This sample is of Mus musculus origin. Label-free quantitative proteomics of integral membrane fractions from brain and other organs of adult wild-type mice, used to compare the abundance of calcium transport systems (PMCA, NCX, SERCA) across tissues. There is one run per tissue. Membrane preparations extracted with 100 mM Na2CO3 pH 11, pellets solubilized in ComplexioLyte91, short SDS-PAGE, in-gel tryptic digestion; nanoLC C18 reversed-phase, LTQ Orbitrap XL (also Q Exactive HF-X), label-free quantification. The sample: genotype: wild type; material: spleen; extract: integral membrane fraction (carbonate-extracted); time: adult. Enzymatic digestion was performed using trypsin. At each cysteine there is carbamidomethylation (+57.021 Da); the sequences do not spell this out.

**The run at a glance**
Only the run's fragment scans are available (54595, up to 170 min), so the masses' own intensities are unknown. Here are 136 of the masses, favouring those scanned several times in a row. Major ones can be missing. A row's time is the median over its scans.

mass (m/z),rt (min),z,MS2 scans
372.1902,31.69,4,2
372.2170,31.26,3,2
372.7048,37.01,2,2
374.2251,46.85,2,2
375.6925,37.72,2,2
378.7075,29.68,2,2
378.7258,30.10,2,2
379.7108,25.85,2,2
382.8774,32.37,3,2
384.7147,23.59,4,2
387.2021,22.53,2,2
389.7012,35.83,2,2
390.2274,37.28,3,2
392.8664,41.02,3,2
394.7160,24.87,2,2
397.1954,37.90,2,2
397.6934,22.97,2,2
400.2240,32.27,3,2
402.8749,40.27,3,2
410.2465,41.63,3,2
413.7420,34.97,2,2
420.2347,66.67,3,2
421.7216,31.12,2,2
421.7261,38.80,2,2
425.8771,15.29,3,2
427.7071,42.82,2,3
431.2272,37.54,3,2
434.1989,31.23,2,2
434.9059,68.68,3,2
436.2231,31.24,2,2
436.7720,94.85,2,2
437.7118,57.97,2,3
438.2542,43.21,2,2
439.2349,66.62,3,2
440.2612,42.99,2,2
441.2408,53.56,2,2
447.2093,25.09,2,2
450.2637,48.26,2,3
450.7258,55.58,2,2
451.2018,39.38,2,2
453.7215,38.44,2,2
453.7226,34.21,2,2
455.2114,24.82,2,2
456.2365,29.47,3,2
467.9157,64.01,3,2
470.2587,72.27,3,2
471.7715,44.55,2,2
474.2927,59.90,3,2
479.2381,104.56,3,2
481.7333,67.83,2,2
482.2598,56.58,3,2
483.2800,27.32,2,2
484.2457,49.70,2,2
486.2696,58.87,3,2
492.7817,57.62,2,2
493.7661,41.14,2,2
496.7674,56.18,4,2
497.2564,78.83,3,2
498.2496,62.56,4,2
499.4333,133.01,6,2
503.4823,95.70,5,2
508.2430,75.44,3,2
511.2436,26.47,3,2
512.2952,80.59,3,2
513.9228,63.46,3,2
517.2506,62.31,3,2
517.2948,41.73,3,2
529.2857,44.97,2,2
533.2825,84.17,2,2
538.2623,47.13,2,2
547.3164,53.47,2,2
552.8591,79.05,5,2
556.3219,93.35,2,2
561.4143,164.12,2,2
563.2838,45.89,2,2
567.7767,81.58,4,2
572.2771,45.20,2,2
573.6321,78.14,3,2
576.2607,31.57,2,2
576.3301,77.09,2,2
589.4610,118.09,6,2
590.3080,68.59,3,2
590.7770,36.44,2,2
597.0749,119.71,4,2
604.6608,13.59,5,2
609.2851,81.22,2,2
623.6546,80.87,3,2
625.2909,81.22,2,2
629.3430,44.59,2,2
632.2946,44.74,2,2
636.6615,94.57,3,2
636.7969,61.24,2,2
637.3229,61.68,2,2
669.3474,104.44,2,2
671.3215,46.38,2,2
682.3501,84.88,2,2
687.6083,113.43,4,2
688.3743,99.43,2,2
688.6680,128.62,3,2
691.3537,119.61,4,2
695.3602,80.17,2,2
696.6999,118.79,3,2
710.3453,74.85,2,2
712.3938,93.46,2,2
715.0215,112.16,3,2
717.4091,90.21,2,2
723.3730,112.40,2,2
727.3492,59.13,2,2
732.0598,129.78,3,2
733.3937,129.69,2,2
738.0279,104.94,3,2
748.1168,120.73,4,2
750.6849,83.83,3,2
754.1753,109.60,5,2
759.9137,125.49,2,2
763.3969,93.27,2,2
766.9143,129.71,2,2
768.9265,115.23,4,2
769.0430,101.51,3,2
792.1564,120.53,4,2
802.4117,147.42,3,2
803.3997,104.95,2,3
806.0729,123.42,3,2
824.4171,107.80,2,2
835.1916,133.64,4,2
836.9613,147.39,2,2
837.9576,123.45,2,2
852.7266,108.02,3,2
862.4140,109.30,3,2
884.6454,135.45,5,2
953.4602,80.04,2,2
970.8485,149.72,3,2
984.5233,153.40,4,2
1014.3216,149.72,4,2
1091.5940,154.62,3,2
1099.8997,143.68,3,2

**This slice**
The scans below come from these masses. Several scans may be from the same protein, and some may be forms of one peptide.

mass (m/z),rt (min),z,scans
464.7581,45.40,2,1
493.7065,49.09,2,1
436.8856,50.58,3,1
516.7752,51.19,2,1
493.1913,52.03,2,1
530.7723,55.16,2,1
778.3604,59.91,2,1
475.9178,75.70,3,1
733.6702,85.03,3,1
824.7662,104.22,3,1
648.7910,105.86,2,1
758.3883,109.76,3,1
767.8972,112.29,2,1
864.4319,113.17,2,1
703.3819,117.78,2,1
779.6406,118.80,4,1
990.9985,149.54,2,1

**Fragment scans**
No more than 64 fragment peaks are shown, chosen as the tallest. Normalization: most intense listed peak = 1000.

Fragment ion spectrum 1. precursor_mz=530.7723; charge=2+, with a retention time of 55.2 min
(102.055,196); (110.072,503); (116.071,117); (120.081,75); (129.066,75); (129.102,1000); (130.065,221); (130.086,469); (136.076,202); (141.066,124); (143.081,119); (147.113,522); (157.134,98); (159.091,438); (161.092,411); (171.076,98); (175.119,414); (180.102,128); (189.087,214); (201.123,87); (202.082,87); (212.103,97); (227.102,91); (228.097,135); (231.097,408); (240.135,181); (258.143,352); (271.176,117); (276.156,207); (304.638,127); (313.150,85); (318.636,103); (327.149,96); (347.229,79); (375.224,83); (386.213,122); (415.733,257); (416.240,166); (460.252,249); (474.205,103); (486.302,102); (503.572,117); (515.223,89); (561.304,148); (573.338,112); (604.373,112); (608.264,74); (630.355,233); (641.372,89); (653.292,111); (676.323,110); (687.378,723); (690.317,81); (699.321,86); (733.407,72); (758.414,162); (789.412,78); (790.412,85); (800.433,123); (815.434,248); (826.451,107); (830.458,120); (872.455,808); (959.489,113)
Candidate sequences:
1. TSGGAGGLGS[Formyl]LR, 85%
2. another sequence or form, 15%
Fragment ions: 872.46: y10 | 687.38: y7 | 175.12: y1 | 161.09: a2 | 460.25: y4 | 815.43: y9 | 630.36: y6 | 189.09: b2 | 758.41: y8 | 228.10: b3-18 | 271.18: y2-17 | 959.49: y11 | 573.34: y5 | 171.08: b2-18 | 202.08: internal SGG

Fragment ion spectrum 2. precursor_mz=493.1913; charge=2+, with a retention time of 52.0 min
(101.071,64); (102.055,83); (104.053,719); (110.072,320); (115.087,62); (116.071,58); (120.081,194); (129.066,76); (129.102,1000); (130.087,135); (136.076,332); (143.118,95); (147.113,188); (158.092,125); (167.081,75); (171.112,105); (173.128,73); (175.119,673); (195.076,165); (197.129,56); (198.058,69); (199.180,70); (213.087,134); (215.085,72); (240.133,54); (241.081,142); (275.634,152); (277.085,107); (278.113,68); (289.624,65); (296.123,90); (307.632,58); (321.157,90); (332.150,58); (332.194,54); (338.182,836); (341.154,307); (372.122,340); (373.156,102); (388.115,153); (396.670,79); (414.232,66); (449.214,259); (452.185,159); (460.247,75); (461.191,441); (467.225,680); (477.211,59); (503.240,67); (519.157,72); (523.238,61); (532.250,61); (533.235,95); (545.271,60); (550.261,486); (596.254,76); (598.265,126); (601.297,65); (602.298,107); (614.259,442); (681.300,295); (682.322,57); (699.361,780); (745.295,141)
Candidate sequences:
1. [Gln->pyro-Glu]-QEMM[Oxidation]EYR, 85%
2. [Gln->pyro-Glu]-QEM[Oxidation]MEYR, 10%
Same sequence; the site is what is uncertain.
Fragment ions (first sequence): 338.18: y2 | 104.05: imm M | 467.23: y3 | 175.12: y1 | 550.26: y4-64 | 614.26: y4 | 461.19: precursor-64^2 | 372.12: b3 | 136.08: imm Y | 341.15: y5-64^2 | 681.30: y5-64 | 449.21: y3-18 | 275.63: y4-64^2 | 241.08: b2 | 745.30: y5 | 213.09: a2 | 158.09: y1-17 | 277.09: internal M[Oxidation]E | 373.16: y5^2 | 321.16: y2-17 | 102.06: imm E | 596.25: y4-18 | 519.16: b4 | 101.07: imm Q | 307.63: y4^2

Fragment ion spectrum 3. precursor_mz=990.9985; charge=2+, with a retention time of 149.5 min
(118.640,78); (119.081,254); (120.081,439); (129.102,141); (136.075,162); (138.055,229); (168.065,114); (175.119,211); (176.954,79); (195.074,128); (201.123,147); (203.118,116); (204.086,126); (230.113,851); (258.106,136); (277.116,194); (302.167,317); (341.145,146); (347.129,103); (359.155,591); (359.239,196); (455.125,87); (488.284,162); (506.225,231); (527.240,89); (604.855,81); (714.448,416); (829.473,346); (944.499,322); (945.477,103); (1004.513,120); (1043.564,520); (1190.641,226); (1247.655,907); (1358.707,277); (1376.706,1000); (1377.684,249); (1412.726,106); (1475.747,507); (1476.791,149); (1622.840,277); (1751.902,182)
Candidate sequences:
1. TQEFVEGFVDDLLEALR, 99%
Fragment ions: 1376.71: y12 | 1247.66: y11 | 230.11: b2 | 359.16: b3 | 1043.56: y9 | 120.08: imm F | 714.45: y6 | 829.47: y7 | 944.50: y8 | 1622.84: y14 | 1358.71: y12-18 | 506.23: b4 | 1190.64: y10 | 175.12: y1 | 359.24: y3 | 277.12: internal EF | 1751.90: y15 | 488.28: y4 | 341.15: b3-18 | 258.11: internal QE

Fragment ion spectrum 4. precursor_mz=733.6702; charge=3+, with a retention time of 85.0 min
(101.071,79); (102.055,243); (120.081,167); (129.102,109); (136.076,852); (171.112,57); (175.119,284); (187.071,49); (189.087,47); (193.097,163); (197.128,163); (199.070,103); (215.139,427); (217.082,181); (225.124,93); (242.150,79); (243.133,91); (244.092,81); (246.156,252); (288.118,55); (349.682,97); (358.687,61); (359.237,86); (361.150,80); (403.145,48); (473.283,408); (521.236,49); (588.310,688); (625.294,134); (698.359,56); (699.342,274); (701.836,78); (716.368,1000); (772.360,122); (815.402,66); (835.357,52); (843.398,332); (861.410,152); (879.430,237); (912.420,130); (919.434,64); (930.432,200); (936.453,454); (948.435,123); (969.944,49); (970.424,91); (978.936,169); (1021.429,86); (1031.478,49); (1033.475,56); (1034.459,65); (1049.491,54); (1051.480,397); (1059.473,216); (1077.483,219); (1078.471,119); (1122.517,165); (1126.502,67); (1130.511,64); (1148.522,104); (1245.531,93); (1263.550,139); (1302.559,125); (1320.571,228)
Candidate sequences:
1. ELEDRFASEAN[Deamidated]GYQDNIAR, 99%
Fragment ions: 716.37: y6 | 136.08: imm Y | 588.31: y5 | 936.45: y8 | 215.14: a2 | 473.28: y4 | 1051.48: y9 | 843.40: b7-18 | 175.12: y1 | 699.34: y6-17 | 246.16: y2 | 102.06: a1 | 879.43: y7 | 1320.57: b12 | 1077.48: b9 | 1059.47: b9-18 | 930.43: b8-18 | 217.08: internal SE | 978.94: y17^2 | 120.08: imm F | 1122.52: y10 | 861.41: b7 | 1263.55: b11 | 625.29: b5-18 | 1302.56: b12-18 | 948.44: b8 | 772.36: b6-18 | 1148.52: b10 | 199.07: internal SE-18 | 349.68: y6-18^2 | 225.12: b2-18 | 1245.53: b11-18 | 243.13: b2 | 970.42: y17-17^2 | 359.24: y3 | 244.09: internal QD | 101.07: imm Q | 1034.46: y9-17 | 919.43: y8-17 | 1130.51: b10-18 | 358.69: y6^2 | 698.36: y6-18 | 1033.48: y9-18 | 288.12: internal ASE | 1049.49: a9 | 187.07: internal AN[Deamidated] | 403.15: internal SEAN[Deamidated] | 189.09: internal SE-28

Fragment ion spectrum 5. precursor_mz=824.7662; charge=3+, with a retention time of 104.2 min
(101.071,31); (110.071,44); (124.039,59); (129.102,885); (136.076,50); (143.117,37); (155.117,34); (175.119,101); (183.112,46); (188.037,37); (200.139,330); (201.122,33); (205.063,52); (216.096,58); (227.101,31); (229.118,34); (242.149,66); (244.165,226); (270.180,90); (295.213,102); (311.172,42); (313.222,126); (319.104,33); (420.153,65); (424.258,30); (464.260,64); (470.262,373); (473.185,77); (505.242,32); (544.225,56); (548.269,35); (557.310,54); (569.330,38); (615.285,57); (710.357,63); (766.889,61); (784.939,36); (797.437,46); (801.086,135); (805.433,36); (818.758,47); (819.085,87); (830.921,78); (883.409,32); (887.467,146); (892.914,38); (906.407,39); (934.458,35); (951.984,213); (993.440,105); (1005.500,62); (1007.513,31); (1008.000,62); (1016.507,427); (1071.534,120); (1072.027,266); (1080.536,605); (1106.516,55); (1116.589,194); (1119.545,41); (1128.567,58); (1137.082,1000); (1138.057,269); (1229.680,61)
Candidate sequences:
1. AKLQEEIQLREEAENNLAAFR, 99%
Fragment ions: 1137.08: y19^2 | 1080.54: y18^2 | 1016.51: y17^2 | 200.14: b2 | 1072.03: y18-17^2 | 951.98: y16^2 | 887.47: y15^2 | 801.09: y20^3 | 313.22: b3 | 1071.53: y18-18^2 | 295.21: b3-18 | 175.12: y1 | 819.09: precursor-17^3 | 830.92: y14^2 | 242.15: internal LQ | 464.26: y4 | 710.36: y12^2 | 1005.50: y9 | 1008.00: y17-17^2 | 766.89: y13^2 | 1128.57: y19-17^2 | 818.76: precursor-18^3 | 183.11: b2-17 | 805.43: y7 | 934.46: y8 | 1007.51: y17-18^2 | 101.07: imm Q | 424.26: b4-17

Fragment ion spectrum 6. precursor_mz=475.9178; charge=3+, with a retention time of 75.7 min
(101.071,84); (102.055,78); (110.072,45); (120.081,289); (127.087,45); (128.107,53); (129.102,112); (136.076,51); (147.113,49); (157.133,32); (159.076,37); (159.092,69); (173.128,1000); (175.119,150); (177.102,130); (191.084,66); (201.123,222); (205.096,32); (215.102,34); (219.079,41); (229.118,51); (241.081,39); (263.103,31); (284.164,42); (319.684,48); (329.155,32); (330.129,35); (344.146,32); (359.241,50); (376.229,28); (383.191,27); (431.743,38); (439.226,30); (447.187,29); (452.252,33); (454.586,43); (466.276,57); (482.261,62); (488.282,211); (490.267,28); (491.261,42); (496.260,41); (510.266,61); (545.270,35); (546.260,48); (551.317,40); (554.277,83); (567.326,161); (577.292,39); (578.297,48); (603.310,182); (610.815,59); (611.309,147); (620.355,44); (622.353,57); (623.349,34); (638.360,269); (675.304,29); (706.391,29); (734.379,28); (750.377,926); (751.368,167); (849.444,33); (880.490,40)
Candidate sequences:
1. M[Oxidation]ALDVEIATYRK, 99%
Fragment ions: 638.36: y5 | 567.33: y4 | 129.10: y1-18 | 102.06: imm E | 191.08: a2 | 482.26: b5-64 | 466.28: y3 | 136.08: imm Y | 147.11: y1 | 546.26: b5 | 319.68: y5^2 | 620.36: y5-18 | 454.59: precursor-64^3 | 284.16: y4^2 | 219.08: b2 | 880.49: y7 | 431.74: y7-18^2 | 447.19: b4 | 675.30: b6 | 376.23: y6^2 | 383.19: b4-64
Probable second peptide in the scan: TVFDEAIR (2+), giving 175.12: y1 | 201.12: b2 | 359.24: y3 | 488.28: y4 | 603.31: y5 | 750.38: y6 | 849.44: y7

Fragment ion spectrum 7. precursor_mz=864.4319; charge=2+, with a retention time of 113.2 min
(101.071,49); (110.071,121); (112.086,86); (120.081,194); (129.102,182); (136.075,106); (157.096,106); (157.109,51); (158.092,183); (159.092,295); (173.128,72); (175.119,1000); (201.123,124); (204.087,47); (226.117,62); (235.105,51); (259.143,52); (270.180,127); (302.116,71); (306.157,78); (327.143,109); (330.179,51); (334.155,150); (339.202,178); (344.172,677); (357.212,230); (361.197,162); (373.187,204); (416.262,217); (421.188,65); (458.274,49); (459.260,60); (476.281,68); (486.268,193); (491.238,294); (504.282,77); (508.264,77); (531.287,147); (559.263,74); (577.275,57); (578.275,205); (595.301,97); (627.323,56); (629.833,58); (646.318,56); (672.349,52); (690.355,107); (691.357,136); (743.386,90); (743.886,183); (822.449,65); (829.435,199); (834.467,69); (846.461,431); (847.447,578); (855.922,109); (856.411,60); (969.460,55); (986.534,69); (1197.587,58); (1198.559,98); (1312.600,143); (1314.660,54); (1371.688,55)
Candidate sequences:
1. [Formyl]-VDVERDNLIDDLQR, 80%
2. another sequence or form, 20%
Fragment ions: 175.12: y1 | 416.26: y3 | 158.09: y1-17 | 531.29: y4 | 1312.60: b11 | 855.92: precursor-17^2 | 743.39: y12^2 | 112.09: imm R-17 | 986.53: y8 | 1197.59: b10 | 646.32: y5 | 969.46: b8 | 157.11: y1-18 | 101.07: imm Q

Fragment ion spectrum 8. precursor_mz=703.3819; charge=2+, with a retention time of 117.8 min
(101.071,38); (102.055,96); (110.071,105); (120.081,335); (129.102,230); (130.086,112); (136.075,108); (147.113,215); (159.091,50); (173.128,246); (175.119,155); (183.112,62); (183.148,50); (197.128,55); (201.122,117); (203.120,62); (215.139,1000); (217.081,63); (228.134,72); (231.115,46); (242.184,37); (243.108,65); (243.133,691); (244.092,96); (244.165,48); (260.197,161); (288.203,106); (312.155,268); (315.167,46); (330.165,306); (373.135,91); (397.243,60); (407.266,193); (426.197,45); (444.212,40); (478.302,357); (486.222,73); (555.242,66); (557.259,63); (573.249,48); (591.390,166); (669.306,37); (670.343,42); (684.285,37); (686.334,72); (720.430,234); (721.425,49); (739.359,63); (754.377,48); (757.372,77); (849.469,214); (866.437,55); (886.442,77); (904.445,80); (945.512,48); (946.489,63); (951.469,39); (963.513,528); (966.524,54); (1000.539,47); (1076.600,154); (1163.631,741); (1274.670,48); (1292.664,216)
Candidate sequences:
1. IESLNEEIAFLK, 99%
Fragment ions: 215.14: a2 | 1163.63: y10 | 243.13: b2 | 963.51: y8 | 478.30: y4 | 120.08: imm F | 330.17: b3 | 312.16: b3-18 | 173.13: internal SL-28 | 720.43: y6 | 129.10: y1-18 | 1292.66: y11 | 147.11: y1 | 849.47: y7 | 407.27: y3 | 591.39: y5 | 260.20: y2 | 1076.60: y9 | 201.12: internal SL | 130.09: y1-17 | 102.06: imm E | 244.09: internal NE | 373.14: internal NEE | 486.22: internal LNEE | 686.33: b6 | 228.13: internal LN | 217.08: internal ES | 946.49: y8-17 | 183.11: internal SL-18 | 1274.67: y11-18 | 945.51: y8-18 | 315.17: internal SLN | 444.21: internal ESLN | 242.18: y2-18 | 669.31: b6-17

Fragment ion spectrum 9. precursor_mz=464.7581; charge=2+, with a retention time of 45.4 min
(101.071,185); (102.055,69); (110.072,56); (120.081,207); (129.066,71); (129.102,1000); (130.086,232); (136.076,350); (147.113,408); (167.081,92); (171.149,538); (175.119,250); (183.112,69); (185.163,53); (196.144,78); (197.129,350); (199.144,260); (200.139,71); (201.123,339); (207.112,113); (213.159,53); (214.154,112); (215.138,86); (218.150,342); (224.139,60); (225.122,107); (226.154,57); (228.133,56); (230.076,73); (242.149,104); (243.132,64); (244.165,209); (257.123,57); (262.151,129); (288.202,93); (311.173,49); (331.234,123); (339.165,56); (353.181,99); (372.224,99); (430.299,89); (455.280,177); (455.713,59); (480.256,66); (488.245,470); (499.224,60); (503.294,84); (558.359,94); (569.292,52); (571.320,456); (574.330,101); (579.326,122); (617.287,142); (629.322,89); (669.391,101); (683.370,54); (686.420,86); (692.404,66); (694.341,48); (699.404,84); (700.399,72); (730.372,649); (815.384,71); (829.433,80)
Candidate sequences:
1. VVLEPESR, 99%
Fragment ions: 730.37: y6 | 171.15: a2 | 488.25: y4 | 199.14: b2 | 175.12: y1 | 617.29: y5 | 262.15: y2 | 829.43: y7 | 102.06: imm E
Probable second peptide in the scan: QLQQVIAK (2+), giving 147.11: y1 | 218.15: y2 | 242.15: b2 | 331.23: y3 | 430.30: y4 | 558.36: y5 | 686.42: y6

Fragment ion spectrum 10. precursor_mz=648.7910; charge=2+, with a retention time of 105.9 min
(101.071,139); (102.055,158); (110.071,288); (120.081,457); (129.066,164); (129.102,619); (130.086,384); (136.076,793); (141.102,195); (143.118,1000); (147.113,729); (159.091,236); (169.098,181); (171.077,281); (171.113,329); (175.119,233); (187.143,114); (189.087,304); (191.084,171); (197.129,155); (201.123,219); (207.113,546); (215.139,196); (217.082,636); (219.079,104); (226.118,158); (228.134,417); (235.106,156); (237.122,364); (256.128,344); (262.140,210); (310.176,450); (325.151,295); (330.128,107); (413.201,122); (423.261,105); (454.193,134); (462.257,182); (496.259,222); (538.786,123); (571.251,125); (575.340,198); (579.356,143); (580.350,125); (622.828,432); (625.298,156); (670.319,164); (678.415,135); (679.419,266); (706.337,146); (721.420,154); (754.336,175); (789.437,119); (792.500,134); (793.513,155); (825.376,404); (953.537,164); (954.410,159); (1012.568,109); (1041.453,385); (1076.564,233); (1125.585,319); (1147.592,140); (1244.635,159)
Candidate sequences:
1. [Formyl]-NISEAEEWYK, 90%
Fragment ions: 136.08: imm Y | 147.11: y1 | 129.10: y1-18 | 310.18: y2 | 228.13: a2 | 825.38: y6 | 1041.45: y8 | 130.09: y1-17 | 256.13: b2 | 325.15: b3-18 | 159.09: imm W | 496.26: y3 | 754.34: y5 | 954.41: y7 | 102.06: imm E | 625.30: y4 | 454.19: b4-18 | 330.13: internal EAE

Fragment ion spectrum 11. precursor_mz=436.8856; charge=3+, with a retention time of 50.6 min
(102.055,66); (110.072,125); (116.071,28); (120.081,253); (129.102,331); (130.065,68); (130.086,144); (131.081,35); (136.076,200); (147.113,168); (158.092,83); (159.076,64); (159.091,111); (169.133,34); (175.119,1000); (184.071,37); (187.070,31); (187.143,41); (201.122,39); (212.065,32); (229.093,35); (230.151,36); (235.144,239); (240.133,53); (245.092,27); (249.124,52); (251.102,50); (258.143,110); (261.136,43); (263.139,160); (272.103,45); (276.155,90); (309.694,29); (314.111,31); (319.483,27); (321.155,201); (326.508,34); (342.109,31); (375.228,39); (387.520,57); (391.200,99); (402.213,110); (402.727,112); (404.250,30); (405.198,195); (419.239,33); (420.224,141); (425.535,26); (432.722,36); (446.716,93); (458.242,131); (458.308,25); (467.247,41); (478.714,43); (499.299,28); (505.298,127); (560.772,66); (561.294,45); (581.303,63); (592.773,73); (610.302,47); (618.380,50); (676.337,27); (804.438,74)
Candidate sequences:
1. NNFEGEITKEK, 99%
Fragment ions: 129.10: y1-18 | 120.08: imm F | 147.11: y1 | 130.09: y1-17 | 458.24: y8-18^2 | 505.30: y4 | 402.73: y7^2 | 258.14: y2-18 | 276.16: y2 | 804.44: y7 | 102.06: imm E | 618.38: y5 | 467.25: y8^2 | 229.09: b2 | 212.07: b2-17 | 404.25: y3 | 309.69: y5^2

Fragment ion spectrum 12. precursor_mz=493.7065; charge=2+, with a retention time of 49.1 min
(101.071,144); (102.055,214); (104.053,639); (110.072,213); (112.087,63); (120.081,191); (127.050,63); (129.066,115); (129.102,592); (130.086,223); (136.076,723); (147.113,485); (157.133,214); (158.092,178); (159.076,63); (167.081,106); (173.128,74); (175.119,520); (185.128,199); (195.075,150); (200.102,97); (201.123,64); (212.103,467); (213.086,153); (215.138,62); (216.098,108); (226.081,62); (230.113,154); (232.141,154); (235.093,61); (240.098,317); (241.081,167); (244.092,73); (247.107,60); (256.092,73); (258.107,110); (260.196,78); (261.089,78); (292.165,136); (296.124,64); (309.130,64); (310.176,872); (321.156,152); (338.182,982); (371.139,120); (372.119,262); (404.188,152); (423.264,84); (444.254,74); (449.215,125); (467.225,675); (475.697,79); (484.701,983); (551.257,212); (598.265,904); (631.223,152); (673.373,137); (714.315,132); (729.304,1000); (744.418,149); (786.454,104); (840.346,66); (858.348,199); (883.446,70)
Relative to scan 2, this peptide measures about 1.03 Da heavier. Shared peaks include that scan's y1, y2 and y3.
Candidate sequences:
1. QEMMEYR, 99%
Fragment ions: 729.30: y5 | 484.70: precursor-18^2 | 338.18: y2 | 598.27: y4 | 136.08: imm Y | 467.23: y3 | 104.05: imm M | 175.12: y1 | 240.10: b2-18 | 372.12: b3-17 | 102.06: imm E | 858.35: y6 | 158.09: y1-17 | 241.08: b2-17 | 230.11: a2 | 631.22: b5-18 | 321.16: y2-17 | 101.07: a1 | 449.22: y3-18 | 371.14: b3-18 | 258.11: b2 | 261.09: internal EM | 112.09: imm R-17

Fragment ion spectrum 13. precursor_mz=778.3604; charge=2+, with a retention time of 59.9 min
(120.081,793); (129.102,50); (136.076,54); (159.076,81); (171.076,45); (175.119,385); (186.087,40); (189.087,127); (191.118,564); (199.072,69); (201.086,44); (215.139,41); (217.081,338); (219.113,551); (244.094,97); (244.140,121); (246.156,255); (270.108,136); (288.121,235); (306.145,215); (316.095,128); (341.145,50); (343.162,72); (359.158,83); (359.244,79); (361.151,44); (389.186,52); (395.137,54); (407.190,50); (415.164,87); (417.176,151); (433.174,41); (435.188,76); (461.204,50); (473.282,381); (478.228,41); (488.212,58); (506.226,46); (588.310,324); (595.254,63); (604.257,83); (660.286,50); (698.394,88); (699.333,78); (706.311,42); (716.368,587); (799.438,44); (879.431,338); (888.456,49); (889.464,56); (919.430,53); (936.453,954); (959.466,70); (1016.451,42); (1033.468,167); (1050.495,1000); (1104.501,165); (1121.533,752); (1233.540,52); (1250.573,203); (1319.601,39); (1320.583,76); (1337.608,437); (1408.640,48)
Compared with scan 4, this peptide measures about 643.28 Da lighter. The peaks in common include that scan's y1, y2, y4, y5, y6, y7 and y8.
Candidate sequences:
1. FASEANGYQDNIAR, 99%
Fragment ions: 1050.50: y9 | 936.45: y8 | 120.08: imm F | 1121.53: y10 | 716.37: y6 | 191.12: a2 | 219.11: b2 | 1337.61: y12 | 175.12: y1 | 473.28: y4 | 879.43: y7 | 217.08: internal SE | 588.31: y5 | 246.16: y2 | 288.12: internal ASE | 306.15: b3 | 1250.57: y11 | 1033.47: y9-17 | 1104.50: y10-17 | 417.18: b4-18 | 270.11: internal ASE-18 | 189.09: internal SE-28 | 244.09: internal QD | 359.16: internal ASEA | 159.08: internal AS | 435.19: b4 | 1320.58: y12-17 | 343.16: internal DNI | 199.07: internal SE-18 | 488.21: b5-18 | 136.08: imm Y | 919.43: y8-17 | 1233.54: y11-17 | 407.19: a4 | 1408.64: y13 | 506.23: b5 | 201.09: internal EA | 478.23: a5 | 186.09: internal AN | 1319.60: y12-18

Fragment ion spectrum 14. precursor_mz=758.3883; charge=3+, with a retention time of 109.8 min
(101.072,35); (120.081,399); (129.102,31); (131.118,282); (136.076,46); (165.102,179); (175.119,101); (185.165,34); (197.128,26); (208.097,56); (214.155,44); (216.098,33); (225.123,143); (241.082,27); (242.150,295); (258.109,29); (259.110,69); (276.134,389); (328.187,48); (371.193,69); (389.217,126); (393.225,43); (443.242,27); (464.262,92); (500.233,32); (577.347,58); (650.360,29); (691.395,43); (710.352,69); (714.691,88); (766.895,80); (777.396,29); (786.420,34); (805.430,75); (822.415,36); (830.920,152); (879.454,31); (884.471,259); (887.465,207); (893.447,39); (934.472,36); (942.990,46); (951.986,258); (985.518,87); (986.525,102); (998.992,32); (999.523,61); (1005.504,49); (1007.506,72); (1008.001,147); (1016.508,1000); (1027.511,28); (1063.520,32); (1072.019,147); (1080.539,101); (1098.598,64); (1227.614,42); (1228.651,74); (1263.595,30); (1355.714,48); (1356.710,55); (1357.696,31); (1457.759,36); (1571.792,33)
Against scan 5, this peptide measures about 199.13 Da lighter. Recurring here: that scan's y9, y12^2, y13^2, y14^2, y15^2, y16^2, y17^2 and y18^2.
Candidate sequences:
1. LQEEIQLREEAENNLAAFR, 99%
Fragment ions: 1016.51: y17^2 | 120.08: imm F | 242.15: b2 | 951.99: y16^2 | 887.47: y15^2 | 830.92: y14^2 | 1008.00: y17-17^2 | 1072.02: y18-17^2 | 225.12: b2-17 | 175.12: y1 | 1080.54: y18^2 | 464.26: y4 | 766.90: y13^2 | 805.43: y7 | 1007.51: y17-18^2 | 710.35: y12^2 | 371.19: b3 | 577.35: y5 | 1005.50: y9 | 214.16: a2 | 393.23: y3 | 691.40: y6 | 934.47: y8 | 822.42: y14-17^2 | 101.07: imm Q | 500.23: b4 | 1263.60: y11 | 258.11: internal QE

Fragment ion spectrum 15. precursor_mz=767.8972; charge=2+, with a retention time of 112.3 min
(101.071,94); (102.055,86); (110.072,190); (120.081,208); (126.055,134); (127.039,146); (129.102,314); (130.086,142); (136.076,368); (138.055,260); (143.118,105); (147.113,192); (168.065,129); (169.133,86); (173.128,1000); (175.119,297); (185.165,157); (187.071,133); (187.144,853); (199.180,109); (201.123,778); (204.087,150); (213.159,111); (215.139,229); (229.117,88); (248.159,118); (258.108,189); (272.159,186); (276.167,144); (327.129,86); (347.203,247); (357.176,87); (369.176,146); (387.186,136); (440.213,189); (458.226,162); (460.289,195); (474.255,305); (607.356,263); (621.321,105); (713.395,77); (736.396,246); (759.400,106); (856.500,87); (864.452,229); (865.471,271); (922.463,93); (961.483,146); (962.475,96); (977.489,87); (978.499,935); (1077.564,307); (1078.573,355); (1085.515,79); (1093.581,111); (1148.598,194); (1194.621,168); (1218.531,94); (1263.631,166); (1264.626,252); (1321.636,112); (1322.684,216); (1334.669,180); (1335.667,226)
Candidate sequences:
1. SLADAVNQEFLATR, 99%
Fragment ions: 173.13: a2 | 978.50: y8 | 201.12: b2 | 1078.57: y9 isotope | 1077.56: y9 | 175.12: y1 | 607.36: y5 | 1264.63: y11 isotope | 347.20: y3 | 736.40: y6 | 864.45: y7 | 1335.67: y12 isotope | 120.08: imm F | 460.29: y4 | 1148.60: y10 | 440.21: b5-18 | 258.11: internal QE | 272.16: b3 | 1334.67: y12 | 1263.63: y11 | 458.23: b5 | 369.18: b4-18 | 961.48: y8-17 | 276.17: y2 | 387.19: b4 | 187.07: internal AD | 101.07: imm Q | 357.18: internal ADAV | 102.06: imm E

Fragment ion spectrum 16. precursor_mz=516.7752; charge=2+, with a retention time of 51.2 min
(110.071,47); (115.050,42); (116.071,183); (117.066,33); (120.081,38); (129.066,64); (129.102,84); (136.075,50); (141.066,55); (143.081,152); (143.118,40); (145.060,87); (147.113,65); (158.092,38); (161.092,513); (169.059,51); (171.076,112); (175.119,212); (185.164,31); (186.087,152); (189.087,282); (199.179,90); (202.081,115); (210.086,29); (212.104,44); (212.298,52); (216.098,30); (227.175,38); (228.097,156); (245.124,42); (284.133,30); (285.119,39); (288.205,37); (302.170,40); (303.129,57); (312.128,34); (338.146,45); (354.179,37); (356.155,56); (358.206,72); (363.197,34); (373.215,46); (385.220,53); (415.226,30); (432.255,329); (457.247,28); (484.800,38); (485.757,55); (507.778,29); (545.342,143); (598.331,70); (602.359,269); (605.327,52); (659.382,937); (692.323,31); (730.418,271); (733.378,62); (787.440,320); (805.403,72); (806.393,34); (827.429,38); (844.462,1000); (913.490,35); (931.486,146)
Compared with scan 1, the neutral mass is about 27.99 Da lighter. The peaks in common include that scan's b2 and y1. Moved by the same mass: scan 1's y4 to 432.26, y5 to 545.34, y6 to 602.36, y7 to 659.38, y8 to 730.42.
Candidate sequences:
1. TSGGAGGLGSLR, 99%
Fragment ions: 844.46: y10 | 659.38: y7 | 161.09: a2 | 432.26: y4 | 787.44: y9 | 189.09: b2 | 730.42: y8 | 602.36: y6 | 175.12: y1 | 228.10: b3-18 | 186.09: internal GGA | 931.49: y11 | 545.34: y5 | 202.08: internal SGG | 171.08: b2-18 | 145.06: internal SG | 358.21: y3-17 | 129.07: internal GA | 303.13: b4 | 356.16: b5-18 | 385.22: y9-18^2 | 115.05: internal GG | 285.12: b4-18 | 158.09: y1-17 | 827.43: y10-17 | 288.21: y2 | 913.49: y11-18 | 117.07: internal SG-28 | 415.23: y4-17 | 457.25: y11-18^2

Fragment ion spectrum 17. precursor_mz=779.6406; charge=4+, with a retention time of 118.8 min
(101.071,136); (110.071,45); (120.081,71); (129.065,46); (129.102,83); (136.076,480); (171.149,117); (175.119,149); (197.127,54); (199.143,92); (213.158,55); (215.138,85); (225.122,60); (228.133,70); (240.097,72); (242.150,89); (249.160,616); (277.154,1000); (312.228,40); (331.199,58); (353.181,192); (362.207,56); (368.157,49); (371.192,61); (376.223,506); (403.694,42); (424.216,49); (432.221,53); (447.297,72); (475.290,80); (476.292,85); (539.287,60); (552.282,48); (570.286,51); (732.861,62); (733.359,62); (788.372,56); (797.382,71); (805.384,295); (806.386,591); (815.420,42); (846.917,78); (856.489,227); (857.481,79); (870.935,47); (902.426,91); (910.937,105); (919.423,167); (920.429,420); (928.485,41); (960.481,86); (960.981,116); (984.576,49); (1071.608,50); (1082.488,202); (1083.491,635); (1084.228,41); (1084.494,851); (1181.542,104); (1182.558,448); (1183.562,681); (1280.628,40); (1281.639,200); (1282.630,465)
Candidate sequences:
1. ELQAQLQEQQVQVEMDM[Oxidation]SKPDLTAALR, 45%
2. ELQAQLQEQQVQVEM[Oxidation]DMSKPDLTAALR, 45%
Same sequence; the site is what is uncertain.
Fragment ions (first sequence): 856.49: y8 | 353.18: b3-18 | 175.12: y1 | 101.07: imm Q | 960.98: y17^2 isotope | 910.94: y16^2 | 902.43: y16-17^2 | 960.48: y17^2 | 215.14: a2 | 846.92: y15^2 | 797.38: y14^2 | 733.36: y13^2 isotope | 732.86: y13^2 | 371.19: b3 | 225.12: b2-18 | 788.37: y14-18^2 | 570.29: b5 | 1071.61: y10 | 984.58: y9 | 424.22: b4-18 | 552.28: b5-18 | 928.49: y17-64^2
Probable second peptide in the scan: YLVVYNPFEQER (2+), giving 277.15: b2 | 376.22: b3 | 432.22: y3 | 475.29: b4 | 805.38: y6 | 919.42: y7 | 1082.49: y8 | 1280.63: y10

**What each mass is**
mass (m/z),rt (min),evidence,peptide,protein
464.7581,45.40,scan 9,VVLEPESR,Rbm27
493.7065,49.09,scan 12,QEMMEYR,Des
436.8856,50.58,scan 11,NNFEGEITKEK,P4hb
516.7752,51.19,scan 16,TSGGAGGLGSLR,Des
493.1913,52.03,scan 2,[Gln->pyro-Glu]-QEMM[Oxidation]EYR (site uncertain),Des
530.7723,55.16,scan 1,TSGGAGGLGS[Formyl]LR,Des
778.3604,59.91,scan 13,FASEANGYQDNIAR,Des
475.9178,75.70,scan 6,M[Oxidation]ALDVEIATYRK,Des
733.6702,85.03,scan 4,ELEDRFASEAN[Deamidated]GYQDNIAR,Des
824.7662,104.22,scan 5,AKLQEEIQLREEAENNLAAFR,Des
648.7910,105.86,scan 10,[Formyl]-NISEAEEWYK,Des
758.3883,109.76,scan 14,LQEEIQLREEAENNLAAFR,Des
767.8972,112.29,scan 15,SLADAVNQEFLATR,Des
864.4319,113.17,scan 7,[Formyl]-VDVERDNLIDDLQR (uncertain),"Des, if the peptide is right"
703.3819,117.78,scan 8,IESLNEEIAFLK,Des
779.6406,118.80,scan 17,ELQAQLQEQQVQVEMDM[Oxidation]SKPDLTAALR (site uncertain),Des
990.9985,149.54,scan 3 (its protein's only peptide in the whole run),TQEFVEGFVDDLLEALR,Itprip (rests on one peptide)

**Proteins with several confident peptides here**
- Scans 1, 2, 4, 5, 6, 8, 10, 12, 13, 14, 15, 16 and 17: 11 peptides of Desmin (Des, P31001). These scans cover residues 59-70, 91-104, 191-211, 228-239, 248-274, 287-296, 318-324, 350-368 and 395-406 of its 469 residues. Scan 7 may belong here too.